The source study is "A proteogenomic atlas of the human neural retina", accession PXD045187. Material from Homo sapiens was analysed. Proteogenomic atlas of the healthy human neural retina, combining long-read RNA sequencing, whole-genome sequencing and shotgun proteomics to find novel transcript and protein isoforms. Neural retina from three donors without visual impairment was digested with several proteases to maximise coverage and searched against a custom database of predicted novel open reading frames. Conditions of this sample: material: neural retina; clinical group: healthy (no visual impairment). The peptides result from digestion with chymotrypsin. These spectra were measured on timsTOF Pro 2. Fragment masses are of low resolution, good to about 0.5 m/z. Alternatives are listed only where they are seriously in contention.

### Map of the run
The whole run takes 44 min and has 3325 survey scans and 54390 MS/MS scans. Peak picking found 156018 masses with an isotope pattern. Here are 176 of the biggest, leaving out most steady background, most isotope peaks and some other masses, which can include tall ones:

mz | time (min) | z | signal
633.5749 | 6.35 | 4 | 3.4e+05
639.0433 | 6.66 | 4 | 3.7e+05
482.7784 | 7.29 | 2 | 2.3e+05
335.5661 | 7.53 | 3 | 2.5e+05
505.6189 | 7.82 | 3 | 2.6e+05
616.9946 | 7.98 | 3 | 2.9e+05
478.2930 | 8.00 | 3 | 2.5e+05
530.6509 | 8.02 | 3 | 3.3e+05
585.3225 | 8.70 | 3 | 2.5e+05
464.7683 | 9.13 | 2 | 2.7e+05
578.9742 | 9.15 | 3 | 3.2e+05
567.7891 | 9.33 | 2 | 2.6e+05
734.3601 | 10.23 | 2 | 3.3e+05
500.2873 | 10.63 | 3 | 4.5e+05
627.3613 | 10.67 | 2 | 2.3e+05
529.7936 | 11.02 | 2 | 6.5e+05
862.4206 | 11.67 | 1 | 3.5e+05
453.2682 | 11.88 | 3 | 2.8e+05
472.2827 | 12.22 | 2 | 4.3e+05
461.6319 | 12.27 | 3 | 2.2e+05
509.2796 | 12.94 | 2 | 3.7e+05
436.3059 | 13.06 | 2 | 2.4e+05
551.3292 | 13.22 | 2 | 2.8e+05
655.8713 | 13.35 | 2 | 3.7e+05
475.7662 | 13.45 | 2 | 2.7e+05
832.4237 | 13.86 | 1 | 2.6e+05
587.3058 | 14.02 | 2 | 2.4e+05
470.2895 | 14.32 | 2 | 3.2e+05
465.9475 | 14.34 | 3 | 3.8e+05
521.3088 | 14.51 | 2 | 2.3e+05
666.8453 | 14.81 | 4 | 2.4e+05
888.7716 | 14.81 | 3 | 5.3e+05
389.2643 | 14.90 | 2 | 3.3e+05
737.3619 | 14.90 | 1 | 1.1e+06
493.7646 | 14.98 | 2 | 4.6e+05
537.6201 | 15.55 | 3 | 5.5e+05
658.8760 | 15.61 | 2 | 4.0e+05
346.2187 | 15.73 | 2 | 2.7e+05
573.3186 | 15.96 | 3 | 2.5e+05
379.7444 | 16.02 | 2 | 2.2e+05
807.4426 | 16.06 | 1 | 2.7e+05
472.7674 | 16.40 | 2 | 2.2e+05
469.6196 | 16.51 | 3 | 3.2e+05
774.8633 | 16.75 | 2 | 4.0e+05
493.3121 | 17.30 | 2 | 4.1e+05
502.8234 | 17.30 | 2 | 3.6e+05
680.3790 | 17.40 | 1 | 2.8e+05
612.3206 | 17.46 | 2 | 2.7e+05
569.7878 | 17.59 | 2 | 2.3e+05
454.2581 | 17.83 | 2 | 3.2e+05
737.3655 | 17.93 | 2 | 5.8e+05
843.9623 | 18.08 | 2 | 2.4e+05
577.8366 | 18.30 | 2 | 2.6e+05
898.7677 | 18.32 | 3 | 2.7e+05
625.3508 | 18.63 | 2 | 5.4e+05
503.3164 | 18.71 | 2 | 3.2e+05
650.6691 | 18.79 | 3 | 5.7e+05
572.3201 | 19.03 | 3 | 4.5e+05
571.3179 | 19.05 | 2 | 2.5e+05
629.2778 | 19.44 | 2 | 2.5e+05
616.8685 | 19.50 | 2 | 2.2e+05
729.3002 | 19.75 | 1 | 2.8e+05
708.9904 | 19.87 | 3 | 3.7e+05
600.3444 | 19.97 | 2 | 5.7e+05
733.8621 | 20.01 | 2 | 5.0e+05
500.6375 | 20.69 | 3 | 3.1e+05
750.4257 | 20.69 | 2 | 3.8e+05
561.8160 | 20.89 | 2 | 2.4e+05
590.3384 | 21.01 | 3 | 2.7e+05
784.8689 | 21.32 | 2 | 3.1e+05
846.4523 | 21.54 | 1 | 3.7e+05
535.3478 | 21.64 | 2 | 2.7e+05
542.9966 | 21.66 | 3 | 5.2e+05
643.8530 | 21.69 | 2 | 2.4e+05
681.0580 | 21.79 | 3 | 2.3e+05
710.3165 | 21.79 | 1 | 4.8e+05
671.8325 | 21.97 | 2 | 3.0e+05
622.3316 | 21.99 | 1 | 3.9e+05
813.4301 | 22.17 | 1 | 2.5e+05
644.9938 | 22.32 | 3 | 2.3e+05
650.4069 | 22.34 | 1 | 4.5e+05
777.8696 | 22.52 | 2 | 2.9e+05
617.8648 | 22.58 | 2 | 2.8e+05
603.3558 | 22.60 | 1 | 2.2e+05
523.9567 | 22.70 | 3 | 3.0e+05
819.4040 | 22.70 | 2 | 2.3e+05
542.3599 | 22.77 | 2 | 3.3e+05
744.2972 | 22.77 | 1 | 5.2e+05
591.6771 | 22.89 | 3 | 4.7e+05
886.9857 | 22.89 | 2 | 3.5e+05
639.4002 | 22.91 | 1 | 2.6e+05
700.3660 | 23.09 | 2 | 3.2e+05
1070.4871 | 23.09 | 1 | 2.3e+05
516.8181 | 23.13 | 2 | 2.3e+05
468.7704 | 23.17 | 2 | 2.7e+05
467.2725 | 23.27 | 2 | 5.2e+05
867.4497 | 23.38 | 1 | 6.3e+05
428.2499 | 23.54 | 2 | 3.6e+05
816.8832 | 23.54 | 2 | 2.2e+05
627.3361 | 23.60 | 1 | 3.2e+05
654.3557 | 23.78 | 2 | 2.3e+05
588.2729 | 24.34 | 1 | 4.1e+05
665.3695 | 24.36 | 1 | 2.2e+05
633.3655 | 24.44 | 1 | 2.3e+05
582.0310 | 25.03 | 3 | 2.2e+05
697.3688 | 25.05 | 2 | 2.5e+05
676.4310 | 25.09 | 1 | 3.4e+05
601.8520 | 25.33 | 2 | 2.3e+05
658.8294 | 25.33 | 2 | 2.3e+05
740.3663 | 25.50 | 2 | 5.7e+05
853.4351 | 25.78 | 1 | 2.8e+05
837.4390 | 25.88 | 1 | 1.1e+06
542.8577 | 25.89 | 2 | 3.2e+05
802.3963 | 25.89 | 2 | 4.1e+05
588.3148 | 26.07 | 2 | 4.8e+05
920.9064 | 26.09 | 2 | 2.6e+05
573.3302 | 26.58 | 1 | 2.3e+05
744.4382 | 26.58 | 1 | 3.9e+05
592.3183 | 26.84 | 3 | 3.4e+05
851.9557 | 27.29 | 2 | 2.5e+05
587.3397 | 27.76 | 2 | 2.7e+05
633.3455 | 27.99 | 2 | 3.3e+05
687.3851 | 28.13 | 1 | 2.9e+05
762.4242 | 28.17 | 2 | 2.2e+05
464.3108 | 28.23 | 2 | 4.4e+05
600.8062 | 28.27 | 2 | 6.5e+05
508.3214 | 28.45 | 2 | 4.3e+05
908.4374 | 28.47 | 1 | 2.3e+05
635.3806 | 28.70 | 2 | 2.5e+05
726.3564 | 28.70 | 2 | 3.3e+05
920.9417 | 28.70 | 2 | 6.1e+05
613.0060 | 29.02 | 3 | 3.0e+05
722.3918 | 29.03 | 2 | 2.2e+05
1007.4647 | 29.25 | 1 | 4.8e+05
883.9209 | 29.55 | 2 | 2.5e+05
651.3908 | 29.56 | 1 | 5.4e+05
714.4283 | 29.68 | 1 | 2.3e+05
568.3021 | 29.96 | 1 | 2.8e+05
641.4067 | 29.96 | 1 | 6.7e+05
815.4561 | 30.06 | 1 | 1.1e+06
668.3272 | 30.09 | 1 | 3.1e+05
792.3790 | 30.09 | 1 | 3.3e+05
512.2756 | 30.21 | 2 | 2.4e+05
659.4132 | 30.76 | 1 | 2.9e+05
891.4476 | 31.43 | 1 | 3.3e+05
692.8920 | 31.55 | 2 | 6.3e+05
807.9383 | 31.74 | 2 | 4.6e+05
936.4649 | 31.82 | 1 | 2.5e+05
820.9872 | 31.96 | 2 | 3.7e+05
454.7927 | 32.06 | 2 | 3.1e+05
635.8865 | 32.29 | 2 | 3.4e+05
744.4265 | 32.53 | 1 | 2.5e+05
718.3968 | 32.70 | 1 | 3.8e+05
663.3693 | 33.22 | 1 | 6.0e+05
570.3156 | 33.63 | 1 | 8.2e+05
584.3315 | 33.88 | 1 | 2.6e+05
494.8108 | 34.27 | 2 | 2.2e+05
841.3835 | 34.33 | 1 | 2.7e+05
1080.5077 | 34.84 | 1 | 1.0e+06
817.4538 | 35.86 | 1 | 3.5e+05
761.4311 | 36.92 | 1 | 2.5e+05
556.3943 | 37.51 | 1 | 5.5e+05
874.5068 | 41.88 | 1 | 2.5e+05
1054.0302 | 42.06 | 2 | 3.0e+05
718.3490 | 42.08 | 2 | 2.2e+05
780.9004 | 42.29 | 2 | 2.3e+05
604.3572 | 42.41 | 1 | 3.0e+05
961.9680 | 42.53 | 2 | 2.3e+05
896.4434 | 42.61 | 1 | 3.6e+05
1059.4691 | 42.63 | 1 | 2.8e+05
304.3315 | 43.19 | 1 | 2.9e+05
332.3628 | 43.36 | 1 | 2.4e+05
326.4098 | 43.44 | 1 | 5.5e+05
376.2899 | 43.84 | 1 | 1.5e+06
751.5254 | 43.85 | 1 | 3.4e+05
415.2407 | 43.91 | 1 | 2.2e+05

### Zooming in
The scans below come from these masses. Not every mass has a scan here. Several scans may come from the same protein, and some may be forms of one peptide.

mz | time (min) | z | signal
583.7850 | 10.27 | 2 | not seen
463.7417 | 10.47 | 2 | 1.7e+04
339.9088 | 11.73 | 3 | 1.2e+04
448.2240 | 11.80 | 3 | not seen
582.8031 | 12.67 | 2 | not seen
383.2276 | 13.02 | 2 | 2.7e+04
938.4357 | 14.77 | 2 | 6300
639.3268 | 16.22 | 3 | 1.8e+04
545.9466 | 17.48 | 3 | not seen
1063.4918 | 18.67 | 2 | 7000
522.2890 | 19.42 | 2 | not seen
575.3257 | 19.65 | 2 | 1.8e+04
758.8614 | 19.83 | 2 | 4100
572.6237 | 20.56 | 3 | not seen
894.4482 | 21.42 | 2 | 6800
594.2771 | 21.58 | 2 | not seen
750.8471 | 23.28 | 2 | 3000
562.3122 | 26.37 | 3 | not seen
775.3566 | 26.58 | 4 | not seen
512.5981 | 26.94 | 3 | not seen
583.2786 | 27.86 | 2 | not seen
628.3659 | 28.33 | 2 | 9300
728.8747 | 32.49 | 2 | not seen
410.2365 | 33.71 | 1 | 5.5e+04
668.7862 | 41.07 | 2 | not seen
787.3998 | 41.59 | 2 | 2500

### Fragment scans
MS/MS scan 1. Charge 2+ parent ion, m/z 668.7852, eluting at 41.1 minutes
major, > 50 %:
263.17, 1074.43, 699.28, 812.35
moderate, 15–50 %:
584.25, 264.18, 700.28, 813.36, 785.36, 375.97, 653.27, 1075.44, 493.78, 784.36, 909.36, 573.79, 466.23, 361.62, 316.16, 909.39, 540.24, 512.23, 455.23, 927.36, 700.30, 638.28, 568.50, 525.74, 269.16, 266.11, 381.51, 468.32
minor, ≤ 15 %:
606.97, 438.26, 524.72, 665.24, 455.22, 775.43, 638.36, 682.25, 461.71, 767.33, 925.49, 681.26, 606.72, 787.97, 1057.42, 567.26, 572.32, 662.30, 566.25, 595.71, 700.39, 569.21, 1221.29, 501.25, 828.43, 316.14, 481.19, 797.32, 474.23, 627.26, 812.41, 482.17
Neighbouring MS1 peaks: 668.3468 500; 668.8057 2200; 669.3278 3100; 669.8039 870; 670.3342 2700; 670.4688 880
Labelled peaks: 263.17 y2; 699.28 b7-H2O; 700.28 b7-H2O iso1; 1057.42 b10-NH3 or y10-NH3; 1074.43 y10; 1075.44 y10 iso1
ID: DFPGNDAEDLPF [0.40]
From: Crk-like protein (CRKL, P46109), if the peptide is right

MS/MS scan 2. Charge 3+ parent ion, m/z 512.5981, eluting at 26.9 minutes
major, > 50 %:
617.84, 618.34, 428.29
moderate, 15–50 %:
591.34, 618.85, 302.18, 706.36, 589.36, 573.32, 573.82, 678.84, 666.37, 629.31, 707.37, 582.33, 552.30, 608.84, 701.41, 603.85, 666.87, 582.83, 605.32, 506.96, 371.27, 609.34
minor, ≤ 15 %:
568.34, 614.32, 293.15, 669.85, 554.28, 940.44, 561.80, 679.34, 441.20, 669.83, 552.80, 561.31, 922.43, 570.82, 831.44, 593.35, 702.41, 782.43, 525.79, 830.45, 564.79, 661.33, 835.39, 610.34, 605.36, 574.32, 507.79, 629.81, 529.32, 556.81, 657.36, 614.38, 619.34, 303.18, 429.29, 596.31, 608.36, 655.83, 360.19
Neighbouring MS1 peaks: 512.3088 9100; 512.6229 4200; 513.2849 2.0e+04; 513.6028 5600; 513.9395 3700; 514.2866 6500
Labelled peaks: 302.18 y2; 371.27 b3; 428.29 b4; 429.29 b4 iso1; 506.96 precursor-H2O(3+); 525.79 b9(2+); 573.32 b5-H2O or b10-H2O(2+); 582.33 b10(2+); 591.34 b5; 596.31 y5-H2O; 614.32 y5; 617.84 b11(2+); 666.37 b12(2+); 701.41 y6; 702.41 y6 iso1; 706.36 b6; 830.45 y7; 835.39 b7; 922.43 b8
ID: RTLGYDESKLAPW [0.99]
From: Espin (ESPN, B1AK53)

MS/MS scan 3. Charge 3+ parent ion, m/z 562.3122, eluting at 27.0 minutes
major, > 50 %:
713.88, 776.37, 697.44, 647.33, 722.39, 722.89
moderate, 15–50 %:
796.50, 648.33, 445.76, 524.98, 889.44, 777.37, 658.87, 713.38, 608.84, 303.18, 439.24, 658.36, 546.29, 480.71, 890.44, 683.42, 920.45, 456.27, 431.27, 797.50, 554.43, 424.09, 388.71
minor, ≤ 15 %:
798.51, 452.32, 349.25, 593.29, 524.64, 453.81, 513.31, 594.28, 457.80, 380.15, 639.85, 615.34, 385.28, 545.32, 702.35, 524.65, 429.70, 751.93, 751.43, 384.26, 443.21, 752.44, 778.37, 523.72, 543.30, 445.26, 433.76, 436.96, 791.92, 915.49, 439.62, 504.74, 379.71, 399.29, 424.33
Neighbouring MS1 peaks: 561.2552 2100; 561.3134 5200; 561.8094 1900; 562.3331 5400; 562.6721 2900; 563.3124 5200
Labelled peaks: 303.18 y2; 349.25 b6(2+); 431.27 y3; 445.26 y7(2+); 452.32 b4-NH3; 524.98 y13(3+); 546.29 y4; 554.43 a5; 608.84 y10(2+); 647.33 y5; 658.36 y11(2+); 697.44 b6; 722.39 y12(2+); 776.37 y6; 777.37 y6 iso1; 796.50 b7; 797.50 b7 iso1; 889.44 y7; 890.44 y7 iso1
ID: LKQVIDVLETDKHF [0.99]
From: Nucleobindin-2 (NUCB2, P80303)

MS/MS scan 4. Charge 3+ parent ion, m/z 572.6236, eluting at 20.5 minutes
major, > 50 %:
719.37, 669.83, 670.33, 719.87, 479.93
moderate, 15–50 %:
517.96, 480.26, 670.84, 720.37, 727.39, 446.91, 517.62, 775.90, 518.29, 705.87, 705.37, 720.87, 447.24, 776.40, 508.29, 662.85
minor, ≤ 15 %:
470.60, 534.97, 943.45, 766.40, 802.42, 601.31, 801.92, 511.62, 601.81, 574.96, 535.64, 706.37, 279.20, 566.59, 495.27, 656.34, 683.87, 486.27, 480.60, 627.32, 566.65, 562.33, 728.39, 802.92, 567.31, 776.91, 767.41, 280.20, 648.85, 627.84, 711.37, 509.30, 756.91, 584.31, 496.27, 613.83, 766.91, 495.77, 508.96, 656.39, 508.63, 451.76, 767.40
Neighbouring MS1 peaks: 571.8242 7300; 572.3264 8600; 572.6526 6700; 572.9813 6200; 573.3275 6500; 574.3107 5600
Labelled peaks: nothing assigned
ID: no reliable match

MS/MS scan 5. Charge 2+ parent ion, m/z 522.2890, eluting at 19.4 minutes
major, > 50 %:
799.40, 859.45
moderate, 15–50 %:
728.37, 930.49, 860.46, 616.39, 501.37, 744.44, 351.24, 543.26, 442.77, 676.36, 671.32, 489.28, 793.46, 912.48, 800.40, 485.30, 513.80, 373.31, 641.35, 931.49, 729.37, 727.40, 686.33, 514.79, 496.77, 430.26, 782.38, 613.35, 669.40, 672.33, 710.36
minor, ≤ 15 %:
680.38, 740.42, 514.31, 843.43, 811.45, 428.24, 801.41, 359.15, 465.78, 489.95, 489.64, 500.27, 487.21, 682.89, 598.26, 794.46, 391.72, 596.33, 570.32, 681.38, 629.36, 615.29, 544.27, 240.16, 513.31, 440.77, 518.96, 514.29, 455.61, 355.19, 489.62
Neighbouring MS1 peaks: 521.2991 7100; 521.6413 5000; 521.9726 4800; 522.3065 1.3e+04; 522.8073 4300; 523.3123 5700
Labelled peaks: 373.31 y3; 428.24 b4; 430.26 y7(2+); 465.78 y8(2+); 501.37 y4; 513.31 precursor-H2O(2+); 543.26 b5; 544.27 b5 iso1; 616.39 y5; 671.32 b6; 727.40 y6-NH3; 744.44 y6; 782.38 b7-NH3; 799.40 b7; 800.40 b7 iso1; 859.45 y7; 860.46 y7 iso1; 912.48 b8; 930.49 y8; 931.49 y8 iso1
ID: LADQDQKIL [0.98]
From: General vesicular transport factor p115 (USO1, O60763)

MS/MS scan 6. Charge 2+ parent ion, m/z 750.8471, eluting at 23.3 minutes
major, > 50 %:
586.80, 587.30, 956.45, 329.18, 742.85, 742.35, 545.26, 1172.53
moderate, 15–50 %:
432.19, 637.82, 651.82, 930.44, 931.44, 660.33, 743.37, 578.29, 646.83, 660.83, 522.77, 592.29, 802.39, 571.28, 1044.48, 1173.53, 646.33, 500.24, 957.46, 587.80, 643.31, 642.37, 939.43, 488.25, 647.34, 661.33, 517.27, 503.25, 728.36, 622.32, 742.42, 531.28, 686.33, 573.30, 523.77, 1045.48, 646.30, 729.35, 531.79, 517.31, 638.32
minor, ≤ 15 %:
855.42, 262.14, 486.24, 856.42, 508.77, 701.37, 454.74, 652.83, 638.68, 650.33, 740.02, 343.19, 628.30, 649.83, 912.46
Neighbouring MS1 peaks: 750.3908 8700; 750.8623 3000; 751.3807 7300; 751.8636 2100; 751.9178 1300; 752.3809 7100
Labelled peaks: 329.18 y2; 432.19 b4; 517.27 a5; 522.77 b9(2+); 545.26 b5; 571.28 y4; 586.80 b10(2+); 592.29 y9(2+); 628.30 b6-H2O; 646.33 b6; 649.83 y10(2+); 660.33 b11(2+); 802.39 b7; 855.42 y6; 912.46 b8-H2O; 930.44 b8; 939.43 y7-NH3; 956.45 y7; 957.46 y7 iso1; 1044.48 b9; 1045.48 b9 iso1; 1172.53 b10; 1173.53 b10 iso1
ID: AMDNITRQNQFY [0.99]
From: Heterogeneous nuclear ribonucleoprotein U-like protein 1 (HNRNPUL1, Q9BUJ2)

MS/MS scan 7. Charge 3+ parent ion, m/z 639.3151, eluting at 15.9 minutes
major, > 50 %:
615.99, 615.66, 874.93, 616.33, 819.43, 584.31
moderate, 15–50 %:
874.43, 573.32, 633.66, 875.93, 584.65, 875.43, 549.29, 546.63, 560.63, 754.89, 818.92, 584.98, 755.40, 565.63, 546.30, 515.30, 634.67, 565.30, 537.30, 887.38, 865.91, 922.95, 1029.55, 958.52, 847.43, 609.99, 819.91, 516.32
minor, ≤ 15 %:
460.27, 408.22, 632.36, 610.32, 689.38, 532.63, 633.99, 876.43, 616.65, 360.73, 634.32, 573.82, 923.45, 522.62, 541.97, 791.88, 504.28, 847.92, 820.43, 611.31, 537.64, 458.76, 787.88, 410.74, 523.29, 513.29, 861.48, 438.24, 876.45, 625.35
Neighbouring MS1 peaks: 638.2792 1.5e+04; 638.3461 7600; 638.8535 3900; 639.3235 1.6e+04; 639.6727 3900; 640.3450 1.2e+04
Labelled peaks: 408.22 y4; 458.76 b10(2+); 515.30 b11(2+); 549.29 y11(2+); 584.31 b19(3+); 615.99 y19(3+); 625.35 b7; 632.36 b13(2+); 633.66 precursor-H2O(3+); 689.38 b15(2+); 754.89 b16(2+); 818.92 b17(2+); 819.43 b9; 847.43 b18(2+); 874.43 y18(2+); 887.38 y9; 922.95 y19(2+); 1029.55 b11
ID: APGGASR(+28.03)GHPIPHGGMQGGF [0.80]
From: Scaffold attachment factor B1 (SAFB, Q15424), if the peptide is right

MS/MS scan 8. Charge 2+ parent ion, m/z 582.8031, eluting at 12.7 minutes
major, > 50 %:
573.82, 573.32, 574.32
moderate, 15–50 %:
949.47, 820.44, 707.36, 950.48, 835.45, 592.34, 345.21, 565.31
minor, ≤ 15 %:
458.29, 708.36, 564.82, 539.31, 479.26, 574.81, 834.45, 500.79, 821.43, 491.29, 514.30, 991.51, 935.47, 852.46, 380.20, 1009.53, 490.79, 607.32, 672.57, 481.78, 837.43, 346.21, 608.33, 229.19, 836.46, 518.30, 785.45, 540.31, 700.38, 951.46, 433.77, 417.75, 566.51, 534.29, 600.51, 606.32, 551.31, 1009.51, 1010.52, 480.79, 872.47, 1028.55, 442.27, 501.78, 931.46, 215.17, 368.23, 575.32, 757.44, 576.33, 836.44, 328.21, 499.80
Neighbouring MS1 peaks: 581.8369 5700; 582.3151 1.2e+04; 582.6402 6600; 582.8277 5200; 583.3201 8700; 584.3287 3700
Labelled peaks: 328.21 b3-NH3; 345.21 b3; 380.20 y3; 458.29 b4; 479.26 y4; 539.31 y9(2+); 573.32 b5; 573.82 precursor-H2O(2+); 592.34 y5; 707.36 y6; 708.36 y6 iso1; 757.44 a7; 785.45 b7; 820.44 y7; 821.43 y7 iso1; 872.47 b8; 931.46 y8-H2O; 949.47 y8; 950.48 y8 iso1; 991.51 b9-H2O; 1009.53 b9; 1010.52 b9 iso1
ID: SKELDLVSHH [0.99]
From: Nucleobindin-2 (NUCB2, P80303)

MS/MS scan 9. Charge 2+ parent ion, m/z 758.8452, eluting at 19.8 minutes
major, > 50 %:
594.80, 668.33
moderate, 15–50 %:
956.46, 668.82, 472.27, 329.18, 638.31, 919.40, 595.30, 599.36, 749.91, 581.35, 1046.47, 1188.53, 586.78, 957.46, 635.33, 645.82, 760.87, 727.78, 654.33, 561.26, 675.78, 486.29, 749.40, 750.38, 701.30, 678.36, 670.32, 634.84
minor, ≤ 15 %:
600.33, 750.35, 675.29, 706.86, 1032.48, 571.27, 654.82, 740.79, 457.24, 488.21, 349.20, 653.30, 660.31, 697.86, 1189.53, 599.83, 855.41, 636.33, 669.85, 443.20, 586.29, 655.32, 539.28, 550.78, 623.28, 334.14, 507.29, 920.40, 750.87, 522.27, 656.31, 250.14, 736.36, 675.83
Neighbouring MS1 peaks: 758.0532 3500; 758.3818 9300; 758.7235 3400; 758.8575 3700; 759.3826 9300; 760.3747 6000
Relative to scan 6, this peptide measures about 16.00 Da heavier. Shared peaks include that scan's y2, y4, y6 and y7. Moved by the same mass, divided by the ion's charge: that scan's b5 to 561.26, b10 to 1188.53, b10(2+) to 594.80, b11(2+) to 668.33.
Labelled peaks: 329.18 y2; 334.14 b3; 457.24 y3; 561.26 b5; 571.27 y4; 594.80 b10(2+); 668.33 b11(2+); 749.91 precursor-H2O(2+); 855.41 y6; 956.46 y7; 957.46 y7 iso1; 1188.53 b10; 1189.53 b10 iso1
ID: AM(+15.99)DNITRQNQFY [0.99]
From: Heterogeneous nuclear ribonucleoprotein U-like protein 1 (HNRNPUL1, Q9BUJ2)

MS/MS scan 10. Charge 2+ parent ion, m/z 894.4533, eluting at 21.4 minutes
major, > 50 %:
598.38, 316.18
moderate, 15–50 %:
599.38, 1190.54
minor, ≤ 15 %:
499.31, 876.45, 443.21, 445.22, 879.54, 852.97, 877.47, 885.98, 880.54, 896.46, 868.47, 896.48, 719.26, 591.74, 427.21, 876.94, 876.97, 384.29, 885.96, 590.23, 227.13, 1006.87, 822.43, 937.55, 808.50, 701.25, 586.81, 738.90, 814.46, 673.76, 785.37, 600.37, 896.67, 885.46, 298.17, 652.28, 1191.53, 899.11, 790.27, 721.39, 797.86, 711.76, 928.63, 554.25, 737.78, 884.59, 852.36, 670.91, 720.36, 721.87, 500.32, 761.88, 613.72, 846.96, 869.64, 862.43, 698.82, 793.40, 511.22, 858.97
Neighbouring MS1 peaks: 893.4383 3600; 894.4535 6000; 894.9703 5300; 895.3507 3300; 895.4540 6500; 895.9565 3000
Labelled peaks: nothing assigned
ID: no reliable match

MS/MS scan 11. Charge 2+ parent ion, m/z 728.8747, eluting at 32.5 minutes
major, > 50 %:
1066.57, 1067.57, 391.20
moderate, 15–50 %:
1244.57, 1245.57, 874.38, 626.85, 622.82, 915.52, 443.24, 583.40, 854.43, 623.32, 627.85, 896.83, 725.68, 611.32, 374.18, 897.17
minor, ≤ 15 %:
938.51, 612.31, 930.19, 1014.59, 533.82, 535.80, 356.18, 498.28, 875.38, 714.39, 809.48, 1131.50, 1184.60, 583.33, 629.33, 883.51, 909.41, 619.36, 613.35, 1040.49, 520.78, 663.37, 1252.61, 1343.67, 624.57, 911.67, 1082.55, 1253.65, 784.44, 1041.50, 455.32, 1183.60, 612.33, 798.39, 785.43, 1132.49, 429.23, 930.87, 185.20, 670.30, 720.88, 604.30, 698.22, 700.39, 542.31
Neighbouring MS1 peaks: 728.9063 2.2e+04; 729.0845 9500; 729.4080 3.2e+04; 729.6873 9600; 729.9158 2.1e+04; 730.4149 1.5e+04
Labelled peaks: 185.20 a2; 374.18 y2-NH3; 391.20 y2; 455.32 b4; 533.82 b9(2+); 583.40 b5; 622.82 y9(2+); 626.85 b10(2+); 663.37 b6-NH3; 670.30 y10-H2O(2+); 809.48 b7; 874.38 y6; 875.38 y6 iso1; 938.51 b8; 1066.57 b9; 1067.57 b9 iso1; 1131.50 y8; 1132.49 y8 iso1; 1244.57 y9; 1245.57 y9 iso1; 1252.61 b10; 1253.65 b10 iso1
ID: VIIEKPEEQWW [0.99]
From: Crk-like protein (CRKL, P46109)

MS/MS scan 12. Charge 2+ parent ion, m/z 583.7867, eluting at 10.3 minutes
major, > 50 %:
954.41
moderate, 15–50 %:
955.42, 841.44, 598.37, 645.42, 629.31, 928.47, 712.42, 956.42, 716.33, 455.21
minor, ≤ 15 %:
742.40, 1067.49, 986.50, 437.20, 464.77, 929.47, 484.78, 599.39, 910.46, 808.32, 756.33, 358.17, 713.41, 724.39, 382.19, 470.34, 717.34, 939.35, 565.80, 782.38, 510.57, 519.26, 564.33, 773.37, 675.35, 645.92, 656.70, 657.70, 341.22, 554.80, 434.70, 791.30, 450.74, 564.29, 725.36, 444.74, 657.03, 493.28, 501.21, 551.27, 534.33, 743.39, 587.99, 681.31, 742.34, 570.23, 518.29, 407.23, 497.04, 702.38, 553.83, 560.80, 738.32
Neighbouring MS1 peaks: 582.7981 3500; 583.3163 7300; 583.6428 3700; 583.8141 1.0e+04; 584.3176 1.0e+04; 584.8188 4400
Labelled peaks: 341.22 b3; 437.20 y4-H2O; 455.21 y4; 464.77 b8(2+); 534.33 y9(2+); 551.27 y5-H2O; 598.37 b5; 599.39 b5 iso1; 681.31 y6-NH3; 712.42 b6; 713.41 b6 iso1; 808.32 y7-H2O; 841.44 b7; 910.46 b8-H2O; 928.47 b8; 929.47 b8 iso1; 954.41 y8; 955.42 y8 iso1; 1067.49 y9
ID: VIKQENESGY [0.99]
From: Heterogeneous nuclear ribonucleoprotein U-like protein 1 (HNRNPUL1, Q9BUJ2)

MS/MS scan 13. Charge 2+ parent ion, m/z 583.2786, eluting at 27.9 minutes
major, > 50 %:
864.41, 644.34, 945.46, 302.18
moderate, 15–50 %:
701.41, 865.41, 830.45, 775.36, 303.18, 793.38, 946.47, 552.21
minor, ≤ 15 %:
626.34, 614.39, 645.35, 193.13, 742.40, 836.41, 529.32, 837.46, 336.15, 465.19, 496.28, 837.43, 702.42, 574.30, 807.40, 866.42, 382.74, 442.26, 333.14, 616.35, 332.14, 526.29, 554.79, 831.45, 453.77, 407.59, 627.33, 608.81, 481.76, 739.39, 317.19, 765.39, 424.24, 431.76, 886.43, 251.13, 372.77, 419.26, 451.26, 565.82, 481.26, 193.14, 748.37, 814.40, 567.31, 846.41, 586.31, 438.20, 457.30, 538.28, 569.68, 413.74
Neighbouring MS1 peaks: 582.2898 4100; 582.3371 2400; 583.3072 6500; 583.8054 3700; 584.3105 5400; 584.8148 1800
Compared with scan 2, this peptide measures about 370.23 Da lighter. Recurring here: scan 2's y2, y5, y6 and y7. Shifted by that mass: that scan's b6 to 336.15 (b3 here), b7 to 465.19 (b4 here), b8 to 552.21 (b5 here).
Labelled peaks: 193.13 a2; 302.18 y2; 336.15 b3; 465.19 b4; 552.21 b5; 554.79 y9(2+); 574.30 precursor-H2O(2+); 614.39 y5; 701.41 y6; 702.42 y6 iso1; 765.39 a7; 775.36 b7-H2O; 793.38 b7; 830.45 y7; 831.45 y7 iso1; 836.41 a8; 846.41 b8-H2O; 864.41 b8; 865.41 b8 iso1; 945.46 y8; 946.47 y8 iso1
ID: GYDESKLAPW [0.99]
From: Espin (ESPN, B1AK53)

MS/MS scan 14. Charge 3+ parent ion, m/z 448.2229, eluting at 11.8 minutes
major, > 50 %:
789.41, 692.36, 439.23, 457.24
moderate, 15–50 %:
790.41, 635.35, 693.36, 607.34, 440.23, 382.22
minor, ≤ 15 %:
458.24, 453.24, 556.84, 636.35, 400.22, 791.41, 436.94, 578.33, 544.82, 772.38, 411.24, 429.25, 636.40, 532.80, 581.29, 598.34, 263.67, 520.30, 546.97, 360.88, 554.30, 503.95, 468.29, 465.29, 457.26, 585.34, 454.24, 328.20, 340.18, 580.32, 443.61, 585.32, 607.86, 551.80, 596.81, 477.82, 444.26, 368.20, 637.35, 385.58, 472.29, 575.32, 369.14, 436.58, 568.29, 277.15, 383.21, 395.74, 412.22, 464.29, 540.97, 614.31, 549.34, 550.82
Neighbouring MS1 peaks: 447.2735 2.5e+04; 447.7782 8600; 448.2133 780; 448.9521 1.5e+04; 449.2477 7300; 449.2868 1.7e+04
Labelled peaks: nothing assigned
ID: no reliable match

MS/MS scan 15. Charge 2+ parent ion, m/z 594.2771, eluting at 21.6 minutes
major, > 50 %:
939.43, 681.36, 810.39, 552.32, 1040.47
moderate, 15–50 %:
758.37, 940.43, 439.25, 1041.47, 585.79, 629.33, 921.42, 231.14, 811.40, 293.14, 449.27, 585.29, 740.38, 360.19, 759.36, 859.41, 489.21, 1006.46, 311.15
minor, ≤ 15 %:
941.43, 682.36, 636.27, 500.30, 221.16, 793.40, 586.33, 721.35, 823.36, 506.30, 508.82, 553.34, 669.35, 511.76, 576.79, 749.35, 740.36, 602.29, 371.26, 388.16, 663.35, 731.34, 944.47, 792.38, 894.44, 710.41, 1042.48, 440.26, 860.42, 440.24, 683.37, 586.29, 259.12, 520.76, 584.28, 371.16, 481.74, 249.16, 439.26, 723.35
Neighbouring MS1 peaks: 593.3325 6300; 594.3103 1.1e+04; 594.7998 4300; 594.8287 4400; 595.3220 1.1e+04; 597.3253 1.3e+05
Labelled peaks: 221.16 a2; 231.14 b2-H2O; 249.16 b2; 293.14 y2-H2O; 311.15 y2; 360.19 b3-H2O; 439.25 y3; 489.21 b4-H2O; 520.76 y8(2+); 552.32 y4; 553.34 y4 iso1; 585.29 precursor-H2O(2+); 636.27 b5; 663.35 y5-H2O; 681.36 y5; 682.36 y5 iso1; 721.35 a6; 731.34 b6-H2O; 749.35 b6; 792.38 y6-H2O; 793.40 y6-NH3; 810.39 y6; 811.40 y6 iso1; 859.41 b7-H2O; 921.42 y7-H2O; 939.43 y7; 940.43 y7 iso1; 1006.46 b8; 1040.47 y8; 1041.47 y8 iso1
ID: FTEEELKEY [0.99]
From: Nucleobindin-2 (NUCB2, P80303)

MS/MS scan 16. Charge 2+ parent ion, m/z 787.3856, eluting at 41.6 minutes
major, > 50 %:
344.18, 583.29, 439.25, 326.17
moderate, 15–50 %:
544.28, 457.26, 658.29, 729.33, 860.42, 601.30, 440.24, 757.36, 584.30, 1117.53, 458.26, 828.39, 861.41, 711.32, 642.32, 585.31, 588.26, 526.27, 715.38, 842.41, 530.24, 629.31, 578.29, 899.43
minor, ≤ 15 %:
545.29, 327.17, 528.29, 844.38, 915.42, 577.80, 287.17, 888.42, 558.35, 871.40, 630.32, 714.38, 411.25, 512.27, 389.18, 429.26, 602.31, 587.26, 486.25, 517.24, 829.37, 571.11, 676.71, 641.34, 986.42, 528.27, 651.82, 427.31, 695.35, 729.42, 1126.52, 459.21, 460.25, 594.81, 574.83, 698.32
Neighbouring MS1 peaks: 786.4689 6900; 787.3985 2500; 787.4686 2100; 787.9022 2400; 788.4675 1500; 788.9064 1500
Labelled peaks: 326.17 b3-H2O; 344.18 b3; 429.26 a4; 439.25 b4-H2O; 440.24 b4-H2O iso1; 457.26 b4; 526.27 b5-H2O or y7-H2O; 544.28 y7 or b5; 583.29 b6-H2O or y8-H2O; 601.30 y8 or b6; 714.38 b7; 842.41 y11-H2O; 860.42 y11; 861.41 y11 iso1; 1117.53 y14
ID: (+42.01)-AETLSGLGDSGAAGAAAL [0.70]; or SRRSGGGAGSNGSVLDP [0.10]
From: Scaffold attachment factor B1 (SAFB, Q15424), if the peptide is right

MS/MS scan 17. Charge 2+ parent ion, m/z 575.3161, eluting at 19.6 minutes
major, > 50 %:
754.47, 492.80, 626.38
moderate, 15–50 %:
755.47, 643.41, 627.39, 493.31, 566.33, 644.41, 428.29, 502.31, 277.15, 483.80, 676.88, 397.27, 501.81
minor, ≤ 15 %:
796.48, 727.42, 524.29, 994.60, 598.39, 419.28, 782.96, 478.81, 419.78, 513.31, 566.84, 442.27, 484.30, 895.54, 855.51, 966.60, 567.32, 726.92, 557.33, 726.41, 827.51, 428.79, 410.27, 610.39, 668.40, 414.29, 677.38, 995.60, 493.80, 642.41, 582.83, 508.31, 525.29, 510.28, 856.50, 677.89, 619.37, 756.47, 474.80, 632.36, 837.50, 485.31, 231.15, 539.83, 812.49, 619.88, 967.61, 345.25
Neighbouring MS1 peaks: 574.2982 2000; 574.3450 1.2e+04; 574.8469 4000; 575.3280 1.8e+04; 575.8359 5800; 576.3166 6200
Labelled peaks: 277.15 y2-H2O; 414.29 a4; 442.27 b4; 492.80 b9(2+); 513.31 b5; 524.29 y4; 539.83 y9(2+); 566.33 precursor-H2O(2+); 619.37 y5-H2O; 626.38 b6; 627.39 b6 iso1; 754.47 b7; 755.47 b7 iso1; 837.50 b8-H2O; 855.51 b8; 856.50 b8 iso1; 966.60 b9-H2O
ID: AVRDALKTEF [0.99]
From: ATP synthase F(1) complex subunit epsilon, mitochondrial (ATP5F1E, P56381)

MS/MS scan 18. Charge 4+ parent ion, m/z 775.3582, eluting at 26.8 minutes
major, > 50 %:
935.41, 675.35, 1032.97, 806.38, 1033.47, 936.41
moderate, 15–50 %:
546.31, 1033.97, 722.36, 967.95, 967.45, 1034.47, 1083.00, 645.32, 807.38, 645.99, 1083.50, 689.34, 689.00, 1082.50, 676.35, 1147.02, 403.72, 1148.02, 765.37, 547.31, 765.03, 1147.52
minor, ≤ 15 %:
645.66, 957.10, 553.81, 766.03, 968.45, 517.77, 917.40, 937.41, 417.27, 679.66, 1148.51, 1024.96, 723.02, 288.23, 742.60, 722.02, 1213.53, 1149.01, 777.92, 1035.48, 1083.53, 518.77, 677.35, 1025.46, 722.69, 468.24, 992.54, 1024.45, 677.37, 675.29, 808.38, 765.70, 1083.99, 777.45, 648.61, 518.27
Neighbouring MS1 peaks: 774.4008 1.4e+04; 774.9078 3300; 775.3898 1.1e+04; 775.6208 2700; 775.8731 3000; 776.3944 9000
Labelled peaks: 288.23 y2; 403.72 y6(2+); 417.27 y3; 468.24 y7(2+); 517.77 y8(2+); 546.31 y4; 547.31 y4 iso1; 553.81 b9(2+); 645.32 b16(3+); 675.35 y5; 676.35 y5 iso1; 689.00 b17(3+); 722.36 b18(3+); 765.37 b19(3+); 806.38 y6; 807.38 y6 iso1; 917.40 y7-H2O; 935.41 y7; 936.41 y7 iso1; 967.95 b16(2+); 1032.97 b17(2+); 1034.47 y8; 1035.48 y8 iso1; 1083.00 b18(2+); 1147.02 b19(2+)
ID: TKELEKVYDPKNEEDDMVEMEEERL [0.90]
From: Nucleobindin-2 (NUCB2, P80303)

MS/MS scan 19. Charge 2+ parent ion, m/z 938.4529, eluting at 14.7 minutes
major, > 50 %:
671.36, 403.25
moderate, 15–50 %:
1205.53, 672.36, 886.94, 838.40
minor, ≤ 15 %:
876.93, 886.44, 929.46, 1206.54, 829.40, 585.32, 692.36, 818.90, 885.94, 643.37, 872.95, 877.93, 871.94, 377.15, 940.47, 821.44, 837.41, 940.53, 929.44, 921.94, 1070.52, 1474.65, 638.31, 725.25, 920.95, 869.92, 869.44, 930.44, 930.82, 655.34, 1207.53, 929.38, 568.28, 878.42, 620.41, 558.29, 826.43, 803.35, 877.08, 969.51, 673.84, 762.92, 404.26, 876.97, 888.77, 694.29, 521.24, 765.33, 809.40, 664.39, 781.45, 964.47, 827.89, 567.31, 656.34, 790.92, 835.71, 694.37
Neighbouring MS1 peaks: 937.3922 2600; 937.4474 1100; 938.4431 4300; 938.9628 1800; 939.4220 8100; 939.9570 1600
Labelled peaks: 403.25 y4; 404.26 y4 iso1; 558.29 b5; 643.37 a6; 671.36 b6; 672.36 b6 iso1; 692.36 y7; 876.93 b18-H2O(2+); 929.46 precursor-H2O(2+); 964.47 y10; 1070.52 b11; 1205.53 y13; 1206.54 y13 iso1
ID: NKNSNIPGSSANTSTPTVS [0.99]
From: Heterogeneous nuclear ribonucleoprotein U-like protein 1 (HNRNPUL1, Q9BUJ2)

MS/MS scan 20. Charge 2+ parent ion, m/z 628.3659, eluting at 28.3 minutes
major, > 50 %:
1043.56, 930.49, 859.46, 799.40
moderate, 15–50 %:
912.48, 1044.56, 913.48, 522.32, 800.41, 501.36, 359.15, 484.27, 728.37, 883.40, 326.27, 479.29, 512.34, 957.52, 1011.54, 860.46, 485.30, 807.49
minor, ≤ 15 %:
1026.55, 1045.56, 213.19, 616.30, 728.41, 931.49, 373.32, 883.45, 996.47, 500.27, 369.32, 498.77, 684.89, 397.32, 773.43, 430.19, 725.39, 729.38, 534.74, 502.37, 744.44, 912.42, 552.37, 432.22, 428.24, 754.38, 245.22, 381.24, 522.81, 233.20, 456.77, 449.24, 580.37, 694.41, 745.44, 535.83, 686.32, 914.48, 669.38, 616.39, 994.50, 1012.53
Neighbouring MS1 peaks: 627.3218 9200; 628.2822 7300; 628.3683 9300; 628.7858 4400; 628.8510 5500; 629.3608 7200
Compared with scan 5, the neutral mass is about 212.15 Da heavier. Shared peaks include that scan's y3, y4, y5, y6, y7, y7(2+) and y8. Shifted by that mass: that scan's b6 to 883.40 (b8 here), b7 to 1011.54 (b9 here).
Labelled peaks: 213.19 b2; 245.22 y2; 326.27 b3; 369.32 a4; 373.32 y3; 397.32 b4; 430.19 y7(2+); 484.27 y4-NH3 or a5; 501.36 y4; 502.37 y4 iso1; 512.34 b5; 522.32 y9(2+); 616.30 y5; 744.44 y6; 859.46 y7; 860.46 y7 iso1; 883.40 b8; 930.49 y8; 931.49 y8 iso1; 994.50 b9-NH3; 1011.54 b9; 1012.53 b9 iso1; 1026.55 y9-NH3; 1043.56 y9; 1044.56 y9 iso1
ID: VLLADQDQKIL [0.99]
From: General vesicular transport factor p115 (USO1, O60763)

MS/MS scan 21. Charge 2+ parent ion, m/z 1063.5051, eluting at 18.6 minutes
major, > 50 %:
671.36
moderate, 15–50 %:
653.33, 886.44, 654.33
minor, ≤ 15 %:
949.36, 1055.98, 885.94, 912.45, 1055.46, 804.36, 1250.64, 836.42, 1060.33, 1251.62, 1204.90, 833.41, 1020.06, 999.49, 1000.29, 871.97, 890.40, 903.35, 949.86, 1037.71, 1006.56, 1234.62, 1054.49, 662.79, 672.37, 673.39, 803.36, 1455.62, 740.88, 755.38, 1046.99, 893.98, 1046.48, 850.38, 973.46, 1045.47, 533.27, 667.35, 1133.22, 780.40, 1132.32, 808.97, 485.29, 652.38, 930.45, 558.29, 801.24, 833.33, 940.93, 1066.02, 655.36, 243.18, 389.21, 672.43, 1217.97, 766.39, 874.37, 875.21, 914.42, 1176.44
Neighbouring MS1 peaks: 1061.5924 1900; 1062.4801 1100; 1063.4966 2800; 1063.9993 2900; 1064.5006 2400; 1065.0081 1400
Relative to scan 19, this peptide measures about 250.10 Da heavier. Shared peaks include scan 19's b5 and b6. Shifted by that mass: that scan's y4 to 653.33 (y6 here).
Labelled peaks: 243.18 b2; 558.29 b5; 653.33 y6; 671.36 b6; 672.37 b6 iso1; 885.94 b18(2+); 912.45 b9; 999.49 b10; 1006.56 y20(2+); 1055.46 precursor-NH3(2+)
ID: NKNSNIPGSSANTSTPTVSSY [0.99]
From: Heterogeneous nuclear ribonucleoprotein U-like protein 1 (HNRNPUL1, Q9BUJ2)

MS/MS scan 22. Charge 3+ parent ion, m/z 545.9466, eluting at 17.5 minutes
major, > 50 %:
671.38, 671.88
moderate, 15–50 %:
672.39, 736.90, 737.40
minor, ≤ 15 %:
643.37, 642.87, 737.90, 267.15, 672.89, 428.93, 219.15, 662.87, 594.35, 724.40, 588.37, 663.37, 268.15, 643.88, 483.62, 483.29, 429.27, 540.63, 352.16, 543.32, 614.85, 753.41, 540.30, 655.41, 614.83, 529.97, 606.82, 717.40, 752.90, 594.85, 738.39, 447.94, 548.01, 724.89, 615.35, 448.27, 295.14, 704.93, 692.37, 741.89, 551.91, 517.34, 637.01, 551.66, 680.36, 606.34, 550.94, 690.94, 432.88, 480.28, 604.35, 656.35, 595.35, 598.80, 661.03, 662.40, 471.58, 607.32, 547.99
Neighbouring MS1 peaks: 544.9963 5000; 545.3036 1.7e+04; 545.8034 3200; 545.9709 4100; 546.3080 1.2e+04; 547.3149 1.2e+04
Labelled peaks: 267.15 a2; 352.16 b3; 588.37 y5; 594.35 y10(2+); 642.87 y11(2+); 671.38 y12(2+); 717.40 y6; 736.90 y13(2+); 752.90 b13(2+)
ID: YMGPVSRQEAQTRL [0.99]
From: Crk-like protein (CRKL, P46109)

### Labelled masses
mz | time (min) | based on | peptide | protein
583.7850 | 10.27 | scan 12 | VIKQENESGY | HNRNPUL1
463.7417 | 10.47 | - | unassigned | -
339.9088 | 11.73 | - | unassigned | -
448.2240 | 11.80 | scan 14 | unassigned | -
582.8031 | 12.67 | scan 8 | SKELDLVSHH | NUCB2
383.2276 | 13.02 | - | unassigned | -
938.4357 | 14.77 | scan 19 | NKNSNIPGSSANTSTPTVS | HNRNPUL1
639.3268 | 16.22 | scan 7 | APGGASR(+28.03)GHPIPHGGMQGGF (uncertain) | SAFB, if the peptide is right
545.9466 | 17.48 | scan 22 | YMGPVSRQEAQTRL | CRKL
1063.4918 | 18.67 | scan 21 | NKNSNIPGSSANTSTPTVSSY | HNRNPUL1
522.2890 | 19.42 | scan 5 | LADQDQKIL | USO1
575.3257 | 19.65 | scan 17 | AVRDALKTEF | ATP5F1E
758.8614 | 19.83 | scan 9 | AM(+15.99)DNITRQNQFY | HNRNPUL1
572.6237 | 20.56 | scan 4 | unassigned | -
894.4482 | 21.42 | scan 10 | unassigned | -
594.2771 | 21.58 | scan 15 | FTEEELKEY | NUCB2
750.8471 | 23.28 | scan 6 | AMDNITRQNQFY | HNRNPUL1
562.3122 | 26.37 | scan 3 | LKQVIDVLETDKHF | NUCB2
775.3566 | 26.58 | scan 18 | TKELEKVYDPKNEEDDMVEMEEERL | NUCB2
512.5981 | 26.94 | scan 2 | RTLGYDESKLAPW | ESPN
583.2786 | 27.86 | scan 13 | GYDESKLAPW | ESPN
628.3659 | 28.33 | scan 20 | VLLADQDQKIL | USO1
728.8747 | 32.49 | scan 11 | VIIEKPEEQWW | CRKL
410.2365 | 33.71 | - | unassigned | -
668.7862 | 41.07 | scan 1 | DFPGNDAEDLPF (only a guess) | CRKL, if the peptide is right
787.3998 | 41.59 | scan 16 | (+42.01)-AETLSGLGDSGAAGAAAL (uncertain) | SAFB, if the peptide is right

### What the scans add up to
- Scans 2 and 13: 2 peptides of Espin (ESPN, B1AK53). These scans cover residues 828-840 of its 854 residues.
- Scans 3, 8, 15 and 18: 4 peptides of Nucleobindin-2 (NUCB2, P80303). These scans cover residues 58-71, 89-98, 271-295 and 342-350 of its 420 residues.
- Scans 5 and 20: 2 peptides of General vesicular transport factor p115 (USO1, O60763). These scans cover residues 911-921 of its 962 residues.
- Scans 6, 9, 12, 19 and 21: 4 peptides of Heterogeneous nuclear ribonucleoprotein U-like protein 1 (HNRNPUL1, Q9BUJ2). These scans cover residues 100-111, 115-124 and 730-750 of its 856 residues.
- Scans 11 and 22: 2 peptides of Crk-like protein (CRKL, P46109). These scans cover residues 15-28 and 151-161 of its 303 residues. Scan 1 may belong here too.